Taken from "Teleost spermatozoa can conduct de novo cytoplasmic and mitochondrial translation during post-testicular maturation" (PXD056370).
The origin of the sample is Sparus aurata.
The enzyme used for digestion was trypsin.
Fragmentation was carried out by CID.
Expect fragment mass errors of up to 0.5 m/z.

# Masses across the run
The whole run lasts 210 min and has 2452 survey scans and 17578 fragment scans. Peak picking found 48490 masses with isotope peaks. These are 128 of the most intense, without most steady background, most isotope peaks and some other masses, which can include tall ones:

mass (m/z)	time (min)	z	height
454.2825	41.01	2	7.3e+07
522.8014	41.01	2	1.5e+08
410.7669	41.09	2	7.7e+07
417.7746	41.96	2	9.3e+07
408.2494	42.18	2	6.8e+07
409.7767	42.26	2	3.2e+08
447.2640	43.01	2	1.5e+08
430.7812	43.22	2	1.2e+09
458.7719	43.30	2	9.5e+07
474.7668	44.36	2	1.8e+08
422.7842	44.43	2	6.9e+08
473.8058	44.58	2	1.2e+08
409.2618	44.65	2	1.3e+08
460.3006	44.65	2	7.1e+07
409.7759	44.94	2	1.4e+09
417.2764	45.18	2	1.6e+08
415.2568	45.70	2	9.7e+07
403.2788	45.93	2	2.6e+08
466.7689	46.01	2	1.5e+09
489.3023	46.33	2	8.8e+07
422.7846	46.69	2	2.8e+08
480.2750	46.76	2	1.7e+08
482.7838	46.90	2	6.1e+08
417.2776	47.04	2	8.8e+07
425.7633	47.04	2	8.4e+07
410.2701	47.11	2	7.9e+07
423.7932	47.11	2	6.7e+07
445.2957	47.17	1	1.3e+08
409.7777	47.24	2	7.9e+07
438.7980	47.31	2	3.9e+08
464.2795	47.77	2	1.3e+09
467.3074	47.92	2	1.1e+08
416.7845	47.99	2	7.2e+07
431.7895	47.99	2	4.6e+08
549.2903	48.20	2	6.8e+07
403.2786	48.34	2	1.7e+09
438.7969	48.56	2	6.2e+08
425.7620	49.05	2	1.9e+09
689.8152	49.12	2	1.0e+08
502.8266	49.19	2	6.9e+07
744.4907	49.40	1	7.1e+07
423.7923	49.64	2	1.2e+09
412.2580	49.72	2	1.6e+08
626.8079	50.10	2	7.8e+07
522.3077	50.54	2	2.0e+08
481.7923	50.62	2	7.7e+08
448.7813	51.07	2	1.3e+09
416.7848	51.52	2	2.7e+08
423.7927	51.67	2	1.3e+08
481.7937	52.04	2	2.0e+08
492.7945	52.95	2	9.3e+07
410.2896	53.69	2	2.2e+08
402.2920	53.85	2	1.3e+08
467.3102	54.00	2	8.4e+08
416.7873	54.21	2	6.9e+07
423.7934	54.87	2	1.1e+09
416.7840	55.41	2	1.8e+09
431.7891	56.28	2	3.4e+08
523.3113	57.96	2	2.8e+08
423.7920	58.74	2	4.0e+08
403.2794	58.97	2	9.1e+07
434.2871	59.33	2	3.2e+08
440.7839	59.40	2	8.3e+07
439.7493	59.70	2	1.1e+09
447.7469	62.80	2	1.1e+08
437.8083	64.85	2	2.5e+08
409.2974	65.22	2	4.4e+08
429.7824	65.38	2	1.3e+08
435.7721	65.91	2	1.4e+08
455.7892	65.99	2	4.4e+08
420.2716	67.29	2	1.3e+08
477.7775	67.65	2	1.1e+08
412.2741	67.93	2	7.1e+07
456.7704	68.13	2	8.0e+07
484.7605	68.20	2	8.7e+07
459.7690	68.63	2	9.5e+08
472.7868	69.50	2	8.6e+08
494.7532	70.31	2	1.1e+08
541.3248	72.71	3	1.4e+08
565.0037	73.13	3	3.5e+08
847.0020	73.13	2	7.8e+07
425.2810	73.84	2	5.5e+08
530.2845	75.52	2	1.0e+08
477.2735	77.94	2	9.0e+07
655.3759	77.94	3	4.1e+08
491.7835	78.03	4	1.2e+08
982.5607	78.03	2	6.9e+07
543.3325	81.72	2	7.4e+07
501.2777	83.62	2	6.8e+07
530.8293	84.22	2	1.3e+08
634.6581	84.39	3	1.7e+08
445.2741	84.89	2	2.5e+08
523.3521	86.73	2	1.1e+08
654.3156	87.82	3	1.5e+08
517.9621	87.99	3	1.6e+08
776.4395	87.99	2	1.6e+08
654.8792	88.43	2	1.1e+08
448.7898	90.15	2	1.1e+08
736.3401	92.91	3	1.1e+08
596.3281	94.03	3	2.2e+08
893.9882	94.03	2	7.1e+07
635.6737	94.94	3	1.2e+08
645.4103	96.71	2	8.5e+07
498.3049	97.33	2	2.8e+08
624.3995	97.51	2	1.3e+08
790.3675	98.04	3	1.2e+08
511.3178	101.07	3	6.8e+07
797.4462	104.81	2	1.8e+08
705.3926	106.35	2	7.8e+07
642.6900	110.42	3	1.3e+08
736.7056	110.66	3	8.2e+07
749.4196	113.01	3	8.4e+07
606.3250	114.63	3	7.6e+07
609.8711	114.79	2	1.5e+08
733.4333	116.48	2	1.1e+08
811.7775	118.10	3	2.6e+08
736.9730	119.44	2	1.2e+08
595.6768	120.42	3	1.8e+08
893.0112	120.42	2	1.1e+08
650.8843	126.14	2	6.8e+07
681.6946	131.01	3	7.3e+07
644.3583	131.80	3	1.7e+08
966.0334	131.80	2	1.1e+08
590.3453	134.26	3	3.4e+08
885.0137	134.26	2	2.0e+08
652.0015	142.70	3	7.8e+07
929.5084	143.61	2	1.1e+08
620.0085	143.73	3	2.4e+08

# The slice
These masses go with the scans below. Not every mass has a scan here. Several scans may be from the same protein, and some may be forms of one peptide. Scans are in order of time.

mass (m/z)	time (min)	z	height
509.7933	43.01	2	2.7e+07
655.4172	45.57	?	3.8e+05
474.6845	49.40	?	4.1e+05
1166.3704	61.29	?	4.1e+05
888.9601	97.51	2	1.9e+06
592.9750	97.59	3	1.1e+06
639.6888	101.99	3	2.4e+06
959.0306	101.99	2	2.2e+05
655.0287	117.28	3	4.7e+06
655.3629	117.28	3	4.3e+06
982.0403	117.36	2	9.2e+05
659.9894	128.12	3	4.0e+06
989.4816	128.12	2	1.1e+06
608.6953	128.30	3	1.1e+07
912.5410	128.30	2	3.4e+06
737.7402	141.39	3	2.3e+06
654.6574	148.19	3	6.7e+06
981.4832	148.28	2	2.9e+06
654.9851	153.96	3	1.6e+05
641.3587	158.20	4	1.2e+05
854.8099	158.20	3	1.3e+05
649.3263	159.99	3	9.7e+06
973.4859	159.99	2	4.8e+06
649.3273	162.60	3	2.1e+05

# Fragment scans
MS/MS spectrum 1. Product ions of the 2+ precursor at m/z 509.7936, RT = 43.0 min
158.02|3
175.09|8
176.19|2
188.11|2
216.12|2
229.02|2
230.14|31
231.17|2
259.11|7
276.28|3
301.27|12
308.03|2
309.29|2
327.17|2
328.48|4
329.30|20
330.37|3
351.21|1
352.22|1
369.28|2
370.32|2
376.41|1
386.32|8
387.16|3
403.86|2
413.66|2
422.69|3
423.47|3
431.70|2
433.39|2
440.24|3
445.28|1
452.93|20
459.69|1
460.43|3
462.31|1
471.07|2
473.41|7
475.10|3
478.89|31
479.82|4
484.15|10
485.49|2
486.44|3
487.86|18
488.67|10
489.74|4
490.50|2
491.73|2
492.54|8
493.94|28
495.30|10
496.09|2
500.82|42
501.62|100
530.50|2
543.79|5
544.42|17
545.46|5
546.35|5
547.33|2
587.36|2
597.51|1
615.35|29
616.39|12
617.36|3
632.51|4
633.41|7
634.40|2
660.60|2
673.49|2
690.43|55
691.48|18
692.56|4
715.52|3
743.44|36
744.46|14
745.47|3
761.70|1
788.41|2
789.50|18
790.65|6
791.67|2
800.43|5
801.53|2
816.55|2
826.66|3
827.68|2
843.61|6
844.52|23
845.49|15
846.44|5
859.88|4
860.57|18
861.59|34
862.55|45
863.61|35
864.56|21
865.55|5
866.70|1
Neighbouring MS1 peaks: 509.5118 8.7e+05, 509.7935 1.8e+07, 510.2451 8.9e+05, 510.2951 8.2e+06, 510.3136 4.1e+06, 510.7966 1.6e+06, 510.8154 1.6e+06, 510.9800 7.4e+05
Matched peaks: y(1)+ at 175.09, y(2)+ at 276.28, a(1)+ at 301.27, b(1)+ at 329.30, b(2)+ at 386.32, b(3)+ at 473.41, parent-H2O++ at 500.82, b(4)+ at 544.42, b(4)+ iso1 at 545.46, y(5)+ at 546.35, y(5)+ iso1 at 547.33, b(5)+ or y(6)-H2O+ at 615.35, y(6)+ at 633.41, y(6)+ iso1 at 634.40, y(7)+ at 690.43, y(7)+ iso1 at 691.48, a(6)+ at 715.52, b(6)+ at 743.44, b(6)+ iso1 at 744.46, b(7)+ at 844.52, b(7)+ iso1 at 845.49
Shortlist: {"[TMT6plex]-VGSAAQTR": 0.95}
Source protein: ATP synthase subunit alpha (ATP5F1A, A0A671TPX6)

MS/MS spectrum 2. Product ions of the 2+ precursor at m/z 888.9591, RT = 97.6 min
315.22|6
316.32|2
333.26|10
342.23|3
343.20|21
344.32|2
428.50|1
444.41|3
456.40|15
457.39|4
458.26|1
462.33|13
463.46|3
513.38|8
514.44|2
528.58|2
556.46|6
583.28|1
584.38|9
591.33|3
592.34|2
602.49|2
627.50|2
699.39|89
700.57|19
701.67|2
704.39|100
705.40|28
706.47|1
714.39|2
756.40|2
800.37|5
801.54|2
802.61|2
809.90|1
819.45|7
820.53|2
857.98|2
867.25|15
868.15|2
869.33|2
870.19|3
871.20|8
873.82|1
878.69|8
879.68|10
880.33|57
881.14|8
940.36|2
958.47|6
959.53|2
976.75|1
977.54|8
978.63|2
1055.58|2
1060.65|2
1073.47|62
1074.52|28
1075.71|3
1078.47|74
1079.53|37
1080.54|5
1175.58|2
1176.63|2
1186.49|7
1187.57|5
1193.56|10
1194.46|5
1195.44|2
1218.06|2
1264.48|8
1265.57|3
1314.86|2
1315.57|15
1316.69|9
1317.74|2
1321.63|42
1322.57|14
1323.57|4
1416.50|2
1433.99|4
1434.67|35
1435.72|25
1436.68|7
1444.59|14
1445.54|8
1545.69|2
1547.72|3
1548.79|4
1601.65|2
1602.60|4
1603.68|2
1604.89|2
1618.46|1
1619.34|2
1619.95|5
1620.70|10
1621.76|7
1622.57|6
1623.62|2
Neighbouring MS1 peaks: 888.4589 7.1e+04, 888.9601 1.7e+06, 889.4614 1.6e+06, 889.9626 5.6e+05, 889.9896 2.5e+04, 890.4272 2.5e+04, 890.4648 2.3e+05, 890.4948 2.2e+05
Matched peaks: y(3)+ at 333.26, b(1)+ at 343.20, b(2)+ at 456.40, b(2)+ iso1 at 457.39, y(4)+ at 462.33, y(4)+ iso1 at 463.46, b(3)+ at 513.38, b(3)+ iso1 at 514.44, a(4)+ at 556.46, b(4)+ at 584.38, y(5)+ at 591.33, y(5)+ iso1 at 592.34, b(5)+ at 699.39, b(5)+ iso1 at 700.57, y(6)+ at 704.39, y(6)+ iso1 at 705.40, b(6)+ at 800.37, b(6)+ iso1 at 801.54, y(7)+ at 819.45, y(7)+ iso1 at 820.53, parent-H2O++ at 880.33, b(8)+ at 958.47, y(9)+ at 977.54, y(9)+ iso1 at 978.63, b(9)-H2O+ at 1055.58, b(9)+ at 1073.47, b(9)+ iso1 at 1074.52, y(10)+ at 1078.47, y(10)+ iso1 at 1079.53, y(11)+ at 1193.56, y(11)+ iso1 at 1194.46, y(12)+ at 1264.48, y(12)+ iso1 at 1265.57, b(11)+ at 1315.57, b(11)+ iso1 at 1316.69, y(13)+ at 1321.63, y(13)+ iso1 at 1322.57, y(14)+ at 1434.67, y(14)+ iso1 at 1435.72, b(12)+ at 1444.59, b(12)+ iso1 at 1445.54
Shortlist: {"[TMT6plex]-ILGADTSADLEETGR": 0.99}
Source protein: ATP synthase subunit alpha (ATP5F1A, A0A671TPX6)

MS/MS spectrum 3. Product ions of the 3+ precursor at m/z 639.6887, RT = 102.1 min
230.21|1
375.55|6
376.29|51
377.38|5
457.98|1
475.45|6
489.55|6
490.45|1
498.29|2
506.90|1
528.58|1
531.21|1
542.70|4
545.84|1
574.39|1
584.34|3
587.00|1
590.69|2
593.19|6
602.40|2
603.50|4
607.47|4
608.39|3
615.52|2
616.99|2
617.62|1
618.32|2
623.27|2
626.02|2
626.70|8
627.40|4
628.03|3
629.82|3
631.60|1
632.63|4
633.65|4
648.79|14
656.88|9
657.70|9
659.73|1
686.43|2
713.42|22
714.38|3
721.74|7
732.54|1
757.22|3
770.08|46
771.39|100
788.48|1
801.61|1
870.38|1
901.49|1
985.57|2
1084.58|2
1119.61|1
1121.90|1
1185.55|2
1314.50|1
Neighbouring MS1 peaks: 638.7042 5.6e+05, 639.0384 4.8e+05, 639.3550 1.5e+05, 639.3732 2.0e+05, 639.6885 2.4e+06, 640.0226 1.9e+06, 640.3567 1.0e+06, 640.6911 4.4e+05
Matched peaks: y(1)+ at 376.29, y(1)+ iso1 at 377.38, y(2)+ at 475.45, a(3)+ at 489.55, b(9)-H2O++ at 584.34, y(3)+ at 603.50, b(10)-H2O++ at 648.79, b(12)++ at 771.39, b(8)+ at 1084.58
Shortlist: {"[TMT6plex]-GTEPIEEVTEQVK[TMT6plex]": 0.99}
Source protein: peptidylprolyl isomerase (FKBP3, A0A671YNT9)

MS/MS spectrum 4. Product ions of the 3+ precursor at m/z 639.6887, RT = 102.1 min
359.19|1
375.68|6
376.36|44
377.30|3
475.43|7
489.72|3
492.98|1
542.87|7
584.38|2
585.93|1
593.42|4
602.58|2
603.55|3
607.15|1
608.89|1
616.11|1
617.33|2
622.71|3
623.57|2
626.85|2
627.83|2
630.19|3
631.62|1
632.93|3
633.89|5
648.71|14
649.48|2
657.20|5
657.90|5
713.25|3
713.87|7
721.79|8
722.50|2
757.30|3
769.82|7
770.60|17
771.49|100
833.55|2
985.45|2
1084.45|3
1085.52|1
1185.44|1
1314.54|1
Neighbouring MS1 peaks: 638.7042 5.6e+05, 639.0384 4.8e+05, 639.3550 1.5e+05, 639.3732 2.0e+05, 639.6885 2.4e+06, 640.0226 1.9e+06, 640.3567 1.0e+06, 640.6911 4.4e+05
Same precursor as scan 3 and at about the same time. Recurring here: scan 3's b(8)+, b(12)++, y(1)+, y(2)+ and y(3)+.
Matched peaks: y(1)+ at 376.36, y(1)+ iso1 at 377.30, y(2)+ at 475.43, b(8)++ at 542.87, b(9)-H2O++ at 584.38, b(9)++ at 593.42, y(3)+ at 603.55, parent-H2O+++ at 633.89, b(10)-H2O++ at 648.71, b(10)++ at 657.90, b(11)++ at 721.79, b(12)++ at 771.49, b(8)+ at 1084.45, b(8)+ iso1 at 1085.52
Shortlist: {"[TMT6plex]-GTEPIEEVTEQVK[TMT6plex]": 0.99}
Source protein: peptidylprolyl isomerase (FKBP3, A0A671YNT9)

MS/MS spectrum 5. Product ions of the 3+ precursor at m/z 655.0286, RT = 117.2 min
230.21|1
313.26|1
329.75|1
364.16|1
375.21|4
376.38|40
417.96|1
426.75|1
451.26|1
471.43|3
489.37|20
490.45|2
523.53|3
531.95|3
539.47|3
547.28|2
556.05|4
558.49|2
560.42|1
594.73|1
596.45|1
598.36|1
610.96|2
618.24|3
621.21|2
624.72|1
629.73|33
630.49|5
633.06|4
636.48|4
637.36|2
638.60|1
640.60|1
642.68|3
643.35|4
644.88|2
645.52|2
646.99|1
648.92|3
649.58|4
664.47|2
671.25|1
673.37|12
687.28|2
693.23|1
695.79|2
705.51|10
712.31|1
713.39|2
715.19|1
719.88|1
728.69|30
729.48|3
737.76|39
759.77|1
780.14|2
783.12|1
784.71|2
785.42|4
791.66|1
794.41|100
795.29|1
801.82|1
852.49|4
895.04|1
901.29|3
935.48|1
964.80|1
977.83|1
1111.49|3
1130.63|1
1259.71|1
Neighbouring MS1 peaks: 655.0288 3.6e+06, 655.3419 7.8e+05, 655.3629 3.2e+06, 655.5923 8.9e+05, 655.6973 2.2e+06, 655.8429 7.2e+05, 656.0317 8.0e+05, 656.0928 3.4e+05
Matched peaks: y(1)+ at 376.38, y(2)-H2O+ at 471.43, y(2)+ at 489.37, y(2)+ iso1 at 490.45, y(7)++ at 531.95, b(9)-H2O++ at 547.28, y(3)+ at 618.24, b(10)++ at 629.73, b(11)++ at 673.37, y(4)+ at 705.51, b(12)-H2O++ at 728.69, b(12)++ at 737.76, b(13)-H2O++ at 785.42, b(13)++ at 794.41, y(5)+ at 852.49, b(7)+ at 901.29, b(9)+ at 1111.49
Shortlist: {"[TMT6plex]-VEPSDSGPLFSELK[TMT6plex]": 0.99}
Source protein: non-specific serine/threonine protein kinase (VRK1, A0A671XG79)

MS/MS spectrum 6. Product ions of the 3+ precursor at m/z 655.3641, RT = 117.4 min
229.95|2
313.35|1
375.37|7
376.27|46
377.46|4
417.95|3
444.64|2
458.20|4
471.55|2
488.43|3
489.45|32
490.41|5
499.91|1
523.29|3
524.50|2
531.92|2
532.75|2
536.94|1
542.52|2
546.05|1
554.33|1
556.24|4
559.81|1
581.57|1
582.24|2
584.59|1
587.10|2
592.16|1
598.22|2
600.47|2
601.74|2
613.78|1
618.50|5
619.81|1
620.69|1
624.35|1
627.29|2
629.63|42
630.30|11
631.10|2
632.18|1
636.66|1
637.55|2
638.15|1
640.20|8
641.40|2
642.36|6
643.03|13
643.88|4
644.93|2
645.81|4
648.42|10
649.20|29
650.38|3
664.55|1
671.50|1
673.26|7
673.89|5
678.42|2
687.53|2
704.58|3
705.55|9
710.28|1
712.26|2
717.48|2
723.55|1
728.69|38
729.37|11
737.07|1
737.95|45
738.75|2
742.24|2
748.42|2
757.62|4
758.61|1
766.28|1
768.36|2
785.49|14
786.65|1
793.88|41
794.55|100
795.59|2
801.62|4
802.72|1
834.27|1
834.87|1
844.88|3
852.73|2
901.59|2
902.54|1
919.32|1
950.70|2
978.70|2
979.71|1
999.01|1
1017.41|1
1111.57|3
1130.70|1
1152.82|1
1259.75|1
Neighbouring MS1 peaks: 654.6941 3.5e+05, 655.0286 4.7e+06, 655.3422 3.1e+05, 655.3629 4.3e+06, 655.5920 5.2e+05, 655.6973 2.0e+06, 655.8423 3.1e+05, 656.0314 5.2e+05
Matched peaks: y(1)+ at 376.27, y(1)+ iso1 at 377.46, b(2)+ at 458.20, y(2)+ at 489.45, y(2)+ iso1 at 490.41, y(7)++ at 531.92, y(3)-H2O+ at 600.47, y(3)+ at 618.50, b(10)++ at 629.63, b(4)+ at 642.36, parent-H2O+++ at 649.20, y(4)-H2O+ at 687.53, y(4)+ at 705.55, b(12)++ at 737.95, b(5)+ at 757.62, b(5)+ iso1 at 758.61, b(13)-H2O++ at 785.49, b(13)++ at 794.55, b(7)+ at 901.59, b(7)+ iso1 at 902.54, b(9)+ at 1111.57
Shortlist: {"[TMT6plex]-VEPSDSGPLFSELK[TMT6plex] selected as M+1": 0.99}
Source protein: non-specific serine/threonine protein kinase (VRK1, A0A671XG79)

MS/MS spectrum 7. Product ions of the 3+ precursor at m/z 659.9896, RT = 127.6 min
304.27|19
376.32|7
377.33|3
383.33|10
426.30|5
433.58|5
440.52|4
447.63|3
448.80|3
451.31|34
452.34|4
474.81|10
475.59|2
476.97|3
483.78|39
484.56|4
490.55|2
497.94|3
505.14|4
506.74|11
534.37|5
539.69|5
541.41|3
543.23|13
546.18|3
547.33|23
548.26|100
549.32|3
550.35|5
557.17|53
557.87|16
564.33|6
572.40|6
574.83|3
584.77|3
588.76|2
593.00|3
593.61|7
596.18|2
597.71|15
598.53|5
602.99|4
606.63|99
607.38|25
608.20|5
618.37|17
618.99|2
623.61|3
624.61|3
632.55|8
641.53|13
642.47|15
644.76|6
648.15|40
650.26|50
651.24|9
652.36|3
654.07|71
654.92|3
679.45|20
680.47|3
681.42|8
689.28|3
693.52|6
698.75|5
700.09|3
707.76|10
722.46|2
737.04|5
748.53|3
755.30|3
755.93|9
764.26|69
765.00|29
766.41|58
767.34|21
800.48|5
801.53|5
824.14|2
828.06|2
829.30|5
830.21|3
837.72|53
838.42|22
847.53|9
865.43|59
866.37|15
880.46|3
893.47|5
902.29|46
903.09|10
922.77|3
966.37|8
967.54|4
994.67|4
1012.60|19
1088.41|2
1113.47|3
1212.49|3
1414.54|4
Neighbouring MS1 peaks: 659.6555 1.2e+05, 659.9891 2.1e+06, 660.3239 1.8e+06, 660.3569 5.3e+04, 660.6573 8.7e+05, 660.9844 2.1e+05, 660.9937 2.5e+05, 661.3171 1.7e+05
Matched peaks: y(2)+ at 304.27, b(5)++ at 383.33, y(3)+ at 451.31, y(3)+ iso1 at 452.34, b(7)-H2O++ at 474.81, b(7)++ at 483.78, y(8)++ at 506.74, y(4)-NH3+ at 547.33, b(8)-H2O++ at 548.26, y(9)++ at 550.35, b(8)++ at 557.17, y(4)+ at 564.33, b(4)+ at 618.37, b(10)-H2O++ at 641.53, b(10)++ at 650.26, parent-H2O+++ at 654.07, y(5)+ at 679.45, y(5)+ iso1 at 680.47, b(11)++ at 707.76, b(12)++ at 764.26, y(6)+ at 766.41, y(6)+ iso1 at 767.34, b(13)++ at 837.72, y(7)-H2O+ at 847.53, y(7)+ at 865.43, y(7)+ iso1 at 866.37, b(14)++ at 902.29, y(8)+ at 1012.60
Shortlist: {"[TMT6plex]-AM[Oxidation]GIM[Oxidation]NSFVSDIFER": 0.99}
Source protein: Histone H2A (A0A671TSD9)

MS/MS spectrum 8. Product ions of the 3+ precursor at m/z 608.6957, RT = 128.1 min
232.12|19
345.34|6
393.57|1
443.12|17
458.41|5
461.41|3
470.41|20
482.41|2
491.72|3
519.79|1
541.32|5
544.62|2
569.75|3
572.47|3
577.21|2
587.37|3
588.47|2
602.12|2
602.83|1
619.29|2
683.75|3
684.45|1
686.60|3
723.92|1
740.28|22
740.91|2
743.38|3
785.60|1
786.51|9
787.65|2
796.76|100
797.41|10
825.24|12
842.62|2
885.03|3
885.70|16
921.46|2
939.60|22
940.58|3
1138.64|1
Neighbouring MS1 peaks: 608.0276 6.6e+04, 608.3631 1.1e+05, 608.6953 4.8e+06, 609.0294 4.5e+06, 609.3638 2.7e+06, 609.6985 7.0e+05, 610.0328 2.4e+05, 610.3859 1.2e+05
Matched peaks: y(2)+ at 232.12, y(3)+ at 345.34, y(4)+ at 458.41, y(9)-H2O++ at 461.41, y(9)++ at 470.41, b(8)++ at 491.72, b(9)++ at 541.32, b(10)++ at 569.75, b(4)+ at 572.47, y(5)+ at 587.37, b(11)++ at 619.29, y(6)+ at 686.60, b(13)++ at 740.28, y(7)+ at 743.38, b(6)+ at 786.51, b(6)+ iso1 at 787.65, b(14)++ at 796.76, y(8)+ at 842.62, b(7)+ at 885.70, y(9)+ at 939.60, y(9)+ iso1 at 940.58
Shortlist: {"[TMT6plex]-TGAIVDVPVGVELLGR": 0.99}
Source protein: a variant or close relative of ATP synthase subunit alpha (ATP5F1A, A0A671TPX6)

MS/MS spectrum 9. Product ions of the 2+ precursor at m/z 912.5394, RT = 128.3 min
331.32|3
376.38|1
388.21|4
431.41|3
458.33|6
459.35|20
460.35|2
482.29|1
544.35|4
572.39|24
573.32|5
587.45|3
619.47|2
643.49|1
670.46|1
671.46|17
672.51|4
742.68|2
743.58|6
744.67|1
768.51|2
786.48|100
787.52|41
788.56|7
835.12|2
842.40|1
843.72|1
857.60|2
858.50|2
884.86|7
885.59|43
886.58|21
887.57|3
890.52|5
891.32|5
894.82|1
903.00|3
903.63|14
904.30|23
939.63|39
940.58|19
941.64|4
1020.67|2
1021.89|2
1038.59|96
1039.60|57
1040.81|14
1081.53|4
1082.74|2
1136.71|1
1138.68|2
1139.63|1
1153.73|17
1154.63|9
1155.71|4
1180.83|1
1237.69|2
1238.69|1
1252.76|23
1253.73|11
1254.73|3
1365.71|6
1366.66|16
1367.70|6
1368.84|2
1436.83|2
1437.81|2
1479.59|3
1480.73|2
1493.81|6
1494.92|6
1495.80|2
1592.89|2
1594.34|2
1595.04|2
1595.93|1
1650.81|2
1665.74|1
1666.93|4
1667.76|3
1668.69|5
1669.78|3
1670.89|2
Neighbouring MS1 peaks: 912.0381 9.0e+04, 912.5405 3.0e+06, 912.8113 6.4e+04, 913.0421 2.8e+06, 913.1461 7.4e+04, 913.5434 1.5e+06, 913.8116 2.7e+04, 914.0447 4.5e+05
Same neutral mass as scan 8, at another charge and at about the same time. The peaks in common include scan 8's b(4)+, b(6)+, b(7)+, y(4)+, y(5)+, y(7)+ and y(9)+.
Matched peaks: b(1)+ at 331.32, b(2)+ at 388.21, a(3)+ at 431.41, y(4)+ at 458.33, b(3)+ at 459.35, b(3)+ iso1 at 460.35, a(4)+ at 544.35, b(4)+ at 572.39, b(4)+ iso1 at 573.32, y(5)+ at 587.45, b(5)+ at 671.46, b(5)+ iso1 at 672.51, y(7)+ at 743.58, y(7)+ iso1 at 744.67, b(6)-H2O+ at 768.51, b(6)+ at 786.48, b(6)+ iso1 at 787.52, b(7)+ at 885.59, b(7)+ iso1 at 886.58, parent-H2O++ at 903.63, parent-NH3++ at 904.30, y(9)+ at 939.63, y(9)+ iso1 at 940.58, y(10)-H2O+ at 1020.67, y(10)+ at 1038.59, y(10)+ iso1 at 1039.60, b(9)+ at 1081.53, b(10)+ at 1138.68, b(10)+ iso1 at 1139.63, y(11)+ at 1153.73, y(11)+ iso1 at 1154.63, b(11)+ at 1237.69, b(11)+ iso1 at 1238.69, y(12)+ at 1252.76, y(12)+ iso1 at 1253.73, y(13)+ at 1365.71, b(12)+ at 1366.66, b(12)+ iso1 at 1367.70, y(15)+ at 1493.81, y(15)+ iso1 at 1494.92
Shortlist: {"[TMT6plex]-TGAIVDVPVGVELLGR": 0.99}
Source protein: a variant or close relative of ATP synthase subunit alpha (ATP5F1A, A0A671TPX6)

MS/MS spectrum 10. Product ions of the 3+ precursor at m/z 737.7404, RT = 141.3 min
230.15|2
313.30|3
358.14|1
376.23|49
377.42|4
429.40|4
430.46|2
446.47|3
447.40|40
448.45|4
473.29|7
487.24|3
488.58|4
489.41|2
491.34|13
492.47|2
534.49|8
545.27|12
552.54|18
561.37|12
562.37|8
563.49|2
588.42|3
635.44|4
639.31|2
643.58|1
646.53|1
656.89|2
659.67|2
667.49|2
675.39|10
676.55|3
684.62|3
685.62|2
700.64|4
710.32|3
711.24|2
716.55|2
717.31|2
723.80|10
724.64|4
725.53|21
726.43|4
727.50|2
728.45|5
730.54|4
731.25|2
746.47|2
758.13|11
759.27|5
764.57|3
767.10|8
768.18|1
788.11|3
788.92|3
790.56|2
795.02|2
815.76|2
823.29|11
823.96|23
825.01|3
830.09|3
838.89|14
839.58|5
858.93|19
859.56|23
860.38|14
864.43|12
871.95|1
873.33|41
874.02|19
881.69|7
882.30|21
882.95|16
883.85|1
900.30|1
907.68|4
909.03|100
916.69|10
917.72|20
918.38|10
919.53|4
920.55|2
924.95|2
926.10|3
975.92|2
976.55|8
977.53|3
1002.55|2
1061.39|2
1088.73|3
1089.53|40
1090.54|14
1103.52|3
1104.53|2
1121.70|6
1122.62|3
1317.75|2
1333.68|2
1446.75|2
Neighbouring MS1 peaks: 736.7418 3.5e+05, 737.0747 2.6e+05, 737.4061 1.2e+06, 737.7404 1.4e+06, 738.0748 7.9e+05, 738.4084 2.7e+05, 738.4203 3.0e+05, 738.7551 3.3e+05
Matched peaks: y(1)+ at 376.23, y(1)+ iso1 at 377.42, y(2)+ at 447.40, y(2)+ iso1 at 448.45, y(3)+ at 534.49, b(8)++ at 545.27, y(8)-H2O++ at 552.54, y(8)++ at 561.37, y(4)+ at 635.44, b(11)++ at 723.80, y(5)-H2O+ at 746.47, y(5)+ at 764.57, b(13)-H2O++ at 830.09, b(13)++ at 838.89, y(6)-H2O+ at 859.56, y(6)-H2O+ iso1 at 860.38, b(14)-H2O++ at 873.33, b(14)++ at 882.30, b(15)-H2O++ at 909.03, b(15)++ at 918.38, b(7)+ at 976.55, b(7)+ iso1 at 977.53, b(8)+ at 1089.53, b(8)+ iso1 at 1090.54, y(8)+ at 1121.70, y(8)+ iso1 at 1122.62, b(10)+ at 1333.68, b(11)+ at 1446.75
Shortlist: {"[TMT6plex]-EFADNLGIPFLETSAK[TMT6plex] selected as M+1": 0.99}
Source protein: RAB1A, member RAS oncogene family a (RAB1B, A0A671WC69)

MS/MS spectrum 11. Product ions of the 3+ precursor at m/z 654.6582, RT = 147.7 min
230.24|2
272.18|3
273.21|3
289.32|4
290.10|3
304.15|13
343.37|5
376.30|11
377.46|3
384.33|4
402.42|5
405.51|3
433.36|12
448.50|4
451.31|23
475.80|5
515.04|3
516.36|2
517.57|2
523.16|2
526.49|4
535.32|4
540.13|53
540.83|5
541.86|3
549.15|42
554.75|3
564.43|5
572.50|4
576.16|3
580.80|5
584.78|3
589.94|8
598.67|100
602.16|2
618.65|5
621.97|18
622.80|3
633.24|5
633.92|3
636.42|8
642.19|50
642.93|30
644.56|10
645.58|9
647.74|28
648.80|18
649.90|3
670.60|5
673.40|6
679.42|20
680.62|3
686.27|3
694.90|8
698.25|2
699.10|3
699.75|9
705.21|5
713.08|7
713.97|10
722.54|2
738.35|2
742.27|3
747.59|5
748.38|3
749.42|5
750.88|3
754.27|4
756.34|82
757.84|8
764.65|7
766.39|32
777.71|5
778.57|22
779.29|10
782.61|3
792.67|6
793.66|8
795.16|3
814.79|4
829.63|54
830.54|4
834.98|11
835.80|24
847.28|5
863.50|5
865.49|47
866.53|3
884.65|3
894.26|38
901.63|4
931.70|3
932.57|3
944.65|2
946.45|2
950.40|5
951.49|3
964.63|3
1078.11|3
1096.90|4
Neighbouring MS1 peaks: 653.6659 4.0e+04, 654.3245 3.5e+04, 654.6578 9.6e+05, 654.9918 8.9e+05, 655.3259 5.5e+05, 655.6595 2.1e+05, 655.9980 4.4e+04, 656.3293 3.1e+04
Against scan 7, this peptide measures about 15.99 Da lighter. Shared peaks include that scan's y(2)+, y(3)+, y(4)+, y(5)+, y(6)+ and y(7)+. Shifted by that mass, divided by the ion's charge: that scan's b(8)++ to 549.15, b(10)++ to 642.19, b(11)++ to 699.75, b(12)++ to 756.34, b(14)++ to 894.26.
Matched peaks: a(1)+ at 273.21, y(2)+ at 304.15, y(7)++ or y(3)-H2O+ at 433.36, y(3)+ at 451.31, b(8)++ at 549.15, y(4)+ at 564.43, b(9)++ at 598.67, b(10)++ at 642.19, y(5)+ at 679.42, b(11)++ at 699.75, b(12)++ at 756.34, y(6)+ at 766.39, b(6)+ at 863.50, y(7)+ at 865.49, y(7)+ iso1 at 866.53, b(14)++ at 894.26
Shortlist: {"[TMT6plex]-AM[Oxidation]GIMNSFVSDIFER": 0.55, "[TMT6plex]-AMGIM[Oxidation]NSFVSDIFER": 0.45}
Source protein: Histone H2A (A0A671TSD9)

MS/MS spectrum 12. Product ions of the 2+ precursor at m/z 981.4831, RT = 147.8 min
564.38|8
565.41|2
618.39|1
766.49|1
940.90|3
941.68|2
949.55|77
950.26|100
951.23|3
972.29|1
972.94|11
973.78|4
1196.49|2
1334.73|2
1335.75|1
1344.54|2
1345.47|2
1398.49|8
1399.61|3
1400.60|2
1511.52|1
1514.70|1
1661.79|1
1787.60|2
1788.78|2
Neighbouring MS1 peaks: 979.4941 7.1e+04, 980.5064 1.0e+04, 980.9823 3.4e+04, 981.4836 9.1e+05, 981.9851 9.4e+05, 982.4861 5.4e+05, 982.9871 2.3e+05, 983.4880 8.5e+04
Matched peaks: y(4)+ at 564.38, y(4)+ iso1 at 565.41, b(7)+ at 950.26, b(7)+ iso1 at 951.23, b(11)+ at 1398.49, b(11)+ iso1 at 1399.61, b(14)+ at 1787.60, b(14)+ iso1 at 1788.78
Shortlist: {"[TMT6plex]-AM[Oxidation]GIMNSFVSDIFER": 0.99}
Source protein: Histone H2A (A0A671TSD9)

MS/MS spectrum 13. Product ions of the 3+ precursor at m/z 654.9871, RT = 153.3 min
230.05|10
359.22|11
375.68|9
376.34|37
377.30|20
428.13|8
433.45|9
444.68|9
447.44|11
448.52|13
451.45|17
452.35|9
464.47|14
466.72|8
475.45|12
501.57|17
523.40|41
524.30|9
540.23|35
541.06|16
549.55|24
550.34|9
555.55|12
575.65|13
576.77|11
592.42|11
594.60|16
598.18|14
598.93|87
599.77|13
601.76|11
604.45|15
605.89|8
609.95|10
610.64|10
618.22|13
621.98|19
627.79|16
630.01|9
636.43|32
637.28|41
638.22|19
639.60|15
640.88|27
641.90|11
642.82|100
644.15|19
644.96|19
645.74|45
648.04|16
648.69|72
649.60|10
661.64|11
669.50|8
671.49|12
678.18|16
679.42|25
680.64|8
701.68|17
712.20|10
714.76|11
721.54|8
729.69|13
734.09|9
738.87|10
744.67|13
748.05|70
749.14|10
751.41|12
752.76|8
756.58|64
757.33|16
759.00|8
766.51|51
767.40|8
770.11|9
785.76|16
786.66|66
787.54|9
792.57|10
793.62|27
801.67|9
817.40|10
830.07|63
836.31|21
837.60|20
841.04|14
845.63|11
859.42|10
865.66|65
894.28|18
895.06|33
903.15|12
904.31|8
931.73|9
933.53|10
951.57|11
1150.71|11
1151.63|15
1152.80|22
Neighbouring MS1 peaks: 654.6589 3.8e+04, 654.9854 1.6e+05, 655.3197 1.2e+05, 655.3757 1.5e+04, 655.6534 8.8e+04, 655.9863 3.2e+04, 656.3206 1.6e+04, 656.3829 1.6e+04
Relative to scan 7, the neutral mass is about 15.01 Da lighter. The peaks in common include that scan's y(3)+, y(5)+, y(6)+ and y(7)+. Moved by the same mass, divided by the ion's charge: that scan's b(10)++ to 642.82, b(14)++ to 895.06.
Matched peaks: y(3)+ at 451.45, b(10)++ at 642.82, y(5)+ at 679.42, b(12)-H2O++ at 748.05, y(6)+ at 766.51, y(6)+ iso1 at 767.40, y(7)+ at 865.66, b(14)++ at 895.06, b(7)+ at 951.57
Shortlist: {"[TMT6plex]-AM[Oxidation]GIMN[Deamidated]SFVSDIFER": 0.80, "[TMT6plex]-AMGIM[Oxidation]N[Deamidated]SFVSDIFER": 0.10}
Source protein: Histone H2A (A0A671TSD9)

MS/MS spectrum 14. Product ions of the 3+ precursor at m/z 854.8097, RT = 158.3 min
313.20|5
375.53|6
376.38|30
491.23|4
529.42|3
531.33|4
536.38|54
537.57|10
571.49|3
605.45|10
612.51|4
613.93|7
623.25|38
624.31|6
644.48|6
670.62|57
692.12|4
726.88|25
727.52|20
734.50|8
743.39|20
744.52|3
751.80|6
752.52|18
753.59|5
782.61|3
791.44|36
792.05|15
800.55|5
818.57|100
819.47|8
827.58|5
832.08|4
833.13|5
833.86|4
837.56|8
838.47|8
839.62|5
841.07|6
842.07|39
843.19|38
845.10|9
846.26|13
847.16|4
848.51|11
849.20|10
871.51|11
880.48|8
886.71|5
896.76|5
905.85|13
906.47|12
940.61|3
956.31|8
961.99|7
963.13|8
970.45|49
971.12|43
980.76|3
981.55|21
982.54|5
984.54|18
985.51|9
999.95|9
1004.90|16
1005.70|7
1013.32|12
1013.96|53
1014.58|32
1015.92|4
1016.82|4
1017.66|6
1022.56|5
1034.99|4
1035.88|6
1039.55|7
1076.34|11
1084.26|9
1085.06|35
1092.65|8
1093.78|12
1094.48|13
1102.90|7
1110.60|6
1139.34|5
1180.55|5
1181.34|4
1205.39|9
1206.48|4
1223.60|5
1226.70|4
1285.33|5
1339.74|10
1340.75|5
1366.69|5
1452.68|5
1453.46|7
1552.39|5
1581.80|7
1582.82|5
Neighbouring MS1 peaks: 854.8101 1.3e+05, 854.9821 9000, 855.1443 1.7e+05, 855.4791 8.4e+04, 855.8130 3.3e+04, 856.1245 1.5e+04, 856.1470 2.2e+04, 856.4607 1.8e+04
Matched peaks: y(1)+ at 376.38, b(3)+ at 531.33, y(2)+ at 536.38, y(2)+ iso1 at 537.57, b(10)++ at 613.93, y(3)+ at 623.25, y(3)+ iso1 at 624.31, b(4)+ at 644.48, b(11)++ at 670.62, b(12)++ at 726.88, y(4)-H2O+ at 734.50, b(5)+ at 743.39, b(5)+ iso1 at 744.52, y(4)+ at 752.52, y(4)+ iso1 at 753.59, b(13)++ at 791.44, b(6)+ at 800.55, b(14)++ at 842.07, y(12)++ at 846.26, parent-H2O+++ at 849.20, b(7)+ at 871.51, y(5)+ at 880.48, b(15)++ at 906.47, b(16)++ at 970.45, y(6)+ at 981.55, y(6)+ iso1 at 982.54, b(8)+ at 984.54, b(8)+ iso1 at 985.51, b(17)++ at 1013.96, b(18)-H2O++ at 1085.06, y(7)-H2O+ at 1092.65, b(18)++ at 1094.48, y(7)+ at 1110.60, y(8)+ at 1223.60, b(10)+ at 1226.70, b(11)+ at 1339.74, b(11)+ iso1 at 1340.75
Shortlist: {"[TMT6plex]-TVTLVGAINQILETQESC[Carbamidomethyl]K[TMT6plex]": 0.99}
Source protein: RNA helicase (MOV10, A0A671W8F1)

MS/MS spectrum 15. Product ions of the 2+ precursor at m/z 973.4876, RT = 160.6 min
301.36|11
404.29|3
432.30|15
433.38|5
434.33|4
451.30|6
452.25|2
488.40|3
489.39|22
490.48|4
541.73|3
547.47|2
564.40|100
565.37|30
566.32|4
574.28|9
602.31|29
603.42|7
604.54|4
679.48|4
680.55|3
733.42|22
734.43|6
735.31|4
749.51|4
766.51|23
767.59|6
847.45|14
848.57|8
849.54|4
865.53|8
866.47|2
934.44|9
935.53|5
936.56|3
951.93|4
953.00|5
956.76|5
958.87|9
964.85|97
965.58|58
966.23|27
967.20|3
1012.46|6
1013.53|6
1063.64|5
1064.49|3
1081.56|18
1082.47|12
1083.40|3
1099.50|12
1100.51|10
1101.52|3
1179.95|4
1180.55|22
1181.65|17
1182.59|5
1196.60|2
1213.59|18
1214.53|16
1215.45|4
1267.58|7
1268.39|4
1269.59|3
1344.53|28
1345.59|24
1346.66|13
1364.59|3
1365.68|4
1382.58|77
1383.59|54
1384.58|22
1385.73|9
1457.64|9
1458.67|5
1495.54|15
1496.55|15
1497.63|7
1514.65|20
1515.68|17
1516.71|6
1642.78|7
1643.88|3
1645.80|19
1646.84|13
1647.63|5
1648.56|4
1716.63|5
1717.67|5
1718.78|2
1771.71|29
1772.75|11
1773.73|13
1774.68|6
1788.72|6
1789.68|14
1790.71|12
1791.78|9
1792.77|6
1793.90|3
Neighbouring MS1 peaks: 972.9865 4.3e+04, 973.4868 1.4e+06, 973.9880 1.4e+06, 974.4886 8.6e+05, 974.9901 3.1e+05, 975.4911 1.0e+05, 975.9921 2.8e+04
Relative to scan 12, the neutral mass is about 15.99 Da lighter. Recurring here: scan 12's y(4)+. Shifted by that mass: that scan's b(7)+ to 934.44, b(11)+ to 1382.58, b(14)+ to 1771.71.
Matched peaks: b(1)+ at 301.36, a(2)+ at 404.29, b(2)+ at 432.30, y(3)+ at 451.30, y(3)+ iso1 at 452.25, b(3)+ at 489.39, b(3)+ iso1 at 490.48, y(4)+ at 564.40, y(4)+ iso1 at 565.37, a(4)+ at 574.28, b(4)+ at 602.31, b(4)+ iso1 at 603.42, y(5)+ at 679.48, b(5)+ at 733.42, b(5)+ iso1 at 734.43, y(6)+ at 766.51, y(6)+ iso1 at 767.59, b(6)+ at 847.45, y(7)+ at 865.53, y(7)+ iso1 at 866.47, b(7)+ at 934.44, b(7)+ iso1 at 935.53, parent-H2O++ at 964.85, y(8)+ at 1012.46, b(8)-H2O+ at 1063.64, b(8)+ at 1081.56, b(8)+ iso1 at 1082.47, y(9)+ at 1099.50, y(9)+ iso1 at 1100.51, b(9)+ at 1180.55, b(9)+ iso1 at 1181.65, y(10)-NH3+ at 1196.60, y(10)+ at 1213.59, y(10)+ iso1 at 1214.53, b(10)+ at 1267.58, b(10)+ iso1 at 1268.39, y(11)+ at 1344.53, y(11)+ iso1 at 1345.59, b(11)-H2O+ at 1364.59, b(11)-NH3+ at 1365.68, b(11)+ at 1382.58, b(11)+ iso1 at 1383.59, y(12)+ at 1457.64, y(12)+ iso1 at 1458.67, b(12)+ at 1495.54, y(13)+ at 1514.65, y(13)+ iso1 at 1515.68, b(13)+ at 1642.78, b(13)+ iso1 at 1643.88, y(14)+ at 1645.80, y(14)+ iso1 at 1646.84, b(14)+ at 1771.71, b(14)+ iso1 at 1772.75
Shortlist: {"[TMT6plex]-AMGIMNSFVSDIFER": 0.99}
Source protein: Histone H2A (A0A671TSD9)

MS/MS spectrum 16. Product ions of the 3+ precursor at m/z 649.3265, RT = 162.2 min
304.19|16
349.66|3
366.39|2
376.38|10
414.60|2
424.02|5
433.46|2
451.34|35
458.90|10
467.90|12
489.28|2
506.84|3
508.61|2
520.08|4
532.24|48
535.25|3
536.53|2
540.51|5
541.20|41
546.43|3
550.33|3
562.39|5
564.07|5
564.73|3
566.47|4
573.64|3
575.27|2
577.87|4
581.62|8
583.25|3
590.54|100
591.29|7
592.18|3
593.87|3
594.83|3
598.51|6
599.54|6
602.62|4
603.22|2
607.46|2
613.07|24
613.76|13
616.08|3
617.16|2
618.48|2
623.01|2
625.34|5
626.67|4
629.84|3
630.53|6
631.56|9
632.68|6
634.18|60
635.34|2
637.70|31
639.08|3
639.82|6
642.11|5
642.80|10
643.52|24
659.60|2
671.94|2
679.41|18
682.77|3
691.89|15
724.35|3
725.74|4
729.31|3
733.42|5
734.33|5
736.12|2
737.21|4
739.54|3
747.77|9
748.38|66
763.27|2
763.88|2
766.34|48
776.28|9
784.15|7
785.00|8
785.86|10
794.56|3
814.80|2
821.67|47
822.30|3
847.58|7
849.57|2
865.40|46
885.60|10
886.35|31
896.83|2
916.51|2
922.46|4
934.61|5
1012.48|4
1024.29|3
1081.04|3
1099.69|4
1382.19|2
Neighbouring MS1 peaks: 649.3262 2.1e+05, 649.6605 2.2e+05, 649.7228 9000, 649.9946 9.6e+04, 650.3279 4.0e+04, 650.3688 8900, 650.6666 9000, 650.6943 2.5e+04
The same neutral mass as scan 15, in a different charge state, but 2 min later. The peaks in common include that scan's b(5)+, b(7)+, y(3)+, y(5)+, y(6)+, y(7)+, y(8)+ and y(9)+.
Matched peaks: y(2)+ at 304.19, y(3)+ at 451.34, b(7)-H2O++ at 458.90, b(7)++ at 467.90, b(3)+ at 489.28, y(8)++ at 506.84, b(8)-H2O++ at 532.24, b(8)++ at 541.20, y(9)++ at 550.33, b(9)++ at 590.54, y(10)++ at 607.46, b(10)++ at 634.18, parent-H2O+++ at 643.52, y(5)+ at 679.41, b(11)++ at 691.89, b(5)+ at 733.42, b(12)++ at 748.38, y(6)+ at 766.34, b(13)++ at 821.67, y(7)+ at 865.40, b(14)++ at 886.35, b(7)+ at 934.61, y(8)+ at 1012.48, y(9)+ at 1099.69
Shortlist: {"[TMT6plex]-AMGIMNSFVSDIFER": 0.99}
Source protein: Histone H2A (A0A671TSD9)

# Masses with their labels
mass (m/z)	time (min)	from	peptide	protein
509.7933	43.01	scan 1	[TMT6plex]-VGSAAQTR	ATP5F1A
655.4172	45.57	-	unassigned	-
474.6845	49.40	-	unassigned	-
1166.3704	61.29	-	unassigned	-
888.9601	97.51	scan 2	[TMT6plex]-ILGADTSADLEETGR	ATP5F1A
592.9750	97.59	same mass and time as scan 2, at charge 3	[TMT6plex]-ILGADTSADLEETGR	ATP5F1A
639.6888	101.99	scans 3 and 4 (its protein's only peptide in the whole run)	[TMT6plex]-GTEPIEEVTEQVK[TMT6plex]	FKBP3 (rests on one peptide)
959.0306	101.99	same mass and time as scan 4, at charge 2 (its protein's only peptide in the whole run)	[TMT6plex]-GTEPIEEVTEQVK[TMT6plex]	FKBP3 (rests on one peptide)
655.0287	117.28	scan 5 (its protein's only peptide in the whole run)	[TMT6plex]-VEPSDSGPLFSELK[TMT6plex]	VRK1 (rests on one peptide)
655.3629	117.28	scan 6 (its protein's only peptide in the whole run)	[TMT6plex]-VEPSDSGPLFSELK[TMT6plex] selected as M+1	VRK1 (rests on one peptide)
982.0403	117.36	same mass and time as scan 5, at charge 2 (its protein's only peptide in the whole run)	[TMT6plex]-VEPSDSGPLFSELK[TMT6plex]	VRK1 (rests on one peptide)
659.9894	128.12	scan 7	[TMT6plex]-AM[Oxidation]GIM[Oxidation]NSFVSDIFER	Histone H2A (A0A671TSD9)
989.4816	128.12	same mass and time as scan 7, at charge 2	[TMT6plex]-AM[Oxidation]GIM[Oxidation]NSFVSDIFER	Histone H2A (A0A671TSD9)
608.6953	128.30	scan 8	[TMT6plex]-TGAIVDVPVGVELLGR	a variant or close relative of ATP5F1A
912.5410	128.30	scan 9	[TMT6plex]-TGAIVDVPVGVELLGR	a variant or close relative of ATP5F1A
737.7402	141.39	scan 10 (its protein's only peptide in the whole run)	[TMT6plex]-EFADNLGIPFLETSAK[TMT6plex] selected as M+1	RAB1B (rests on one peptide)
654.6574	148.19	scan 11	[TMT6plex]-AM[Oxidation]GIMNSFVSDIFER (site uncertain)	Histone H2A (A0A671TSD9)
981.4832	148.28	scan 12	[TMT6plex]-AM[Oxidation]GIMNSFVSDIFER	Histone H2A (A0A671TSD9)
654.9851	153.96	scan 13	[TMT6plex]-AM[Oxidation]GIMN[Deamidated]SFVSDIFER (site uncertain)	Histone H2A (A0A671TSD9)
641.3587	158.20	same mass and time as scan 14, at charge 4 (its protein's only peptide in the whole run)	[TMT6plex]-TVTLVGAINQILETQESC[Carbamidomethyl]K[TMT6plex]	MOV10 (rests on one peptide)
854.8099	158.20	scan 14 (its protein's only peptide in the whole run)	[TMT6plex]-TVTLVGAINQILETQESC[Carbamidomethyl]K[TMT6plex]	MOV10 (rests on one peptide)
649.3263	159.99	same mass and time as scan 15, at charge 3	[TMT6plex]-AMGIMNSFVSDIFER	Histone H2A (A0A671TSD9)
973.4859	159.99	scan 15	[TMT6plex]-AMGIMNSFVSDIFER	Histone H2A (A0A671TSD9)
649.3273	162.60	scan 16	[TMT6plex]-AMGIMNSFVSDIFER	Histone H2A (A0A671TSD9)

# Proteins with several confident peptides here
- Scans 1, 2, 8 and 9: 3 peptides of ATP synthase subunit alpha (ATP5F1A, A0A671TPX6) or of its close relatives.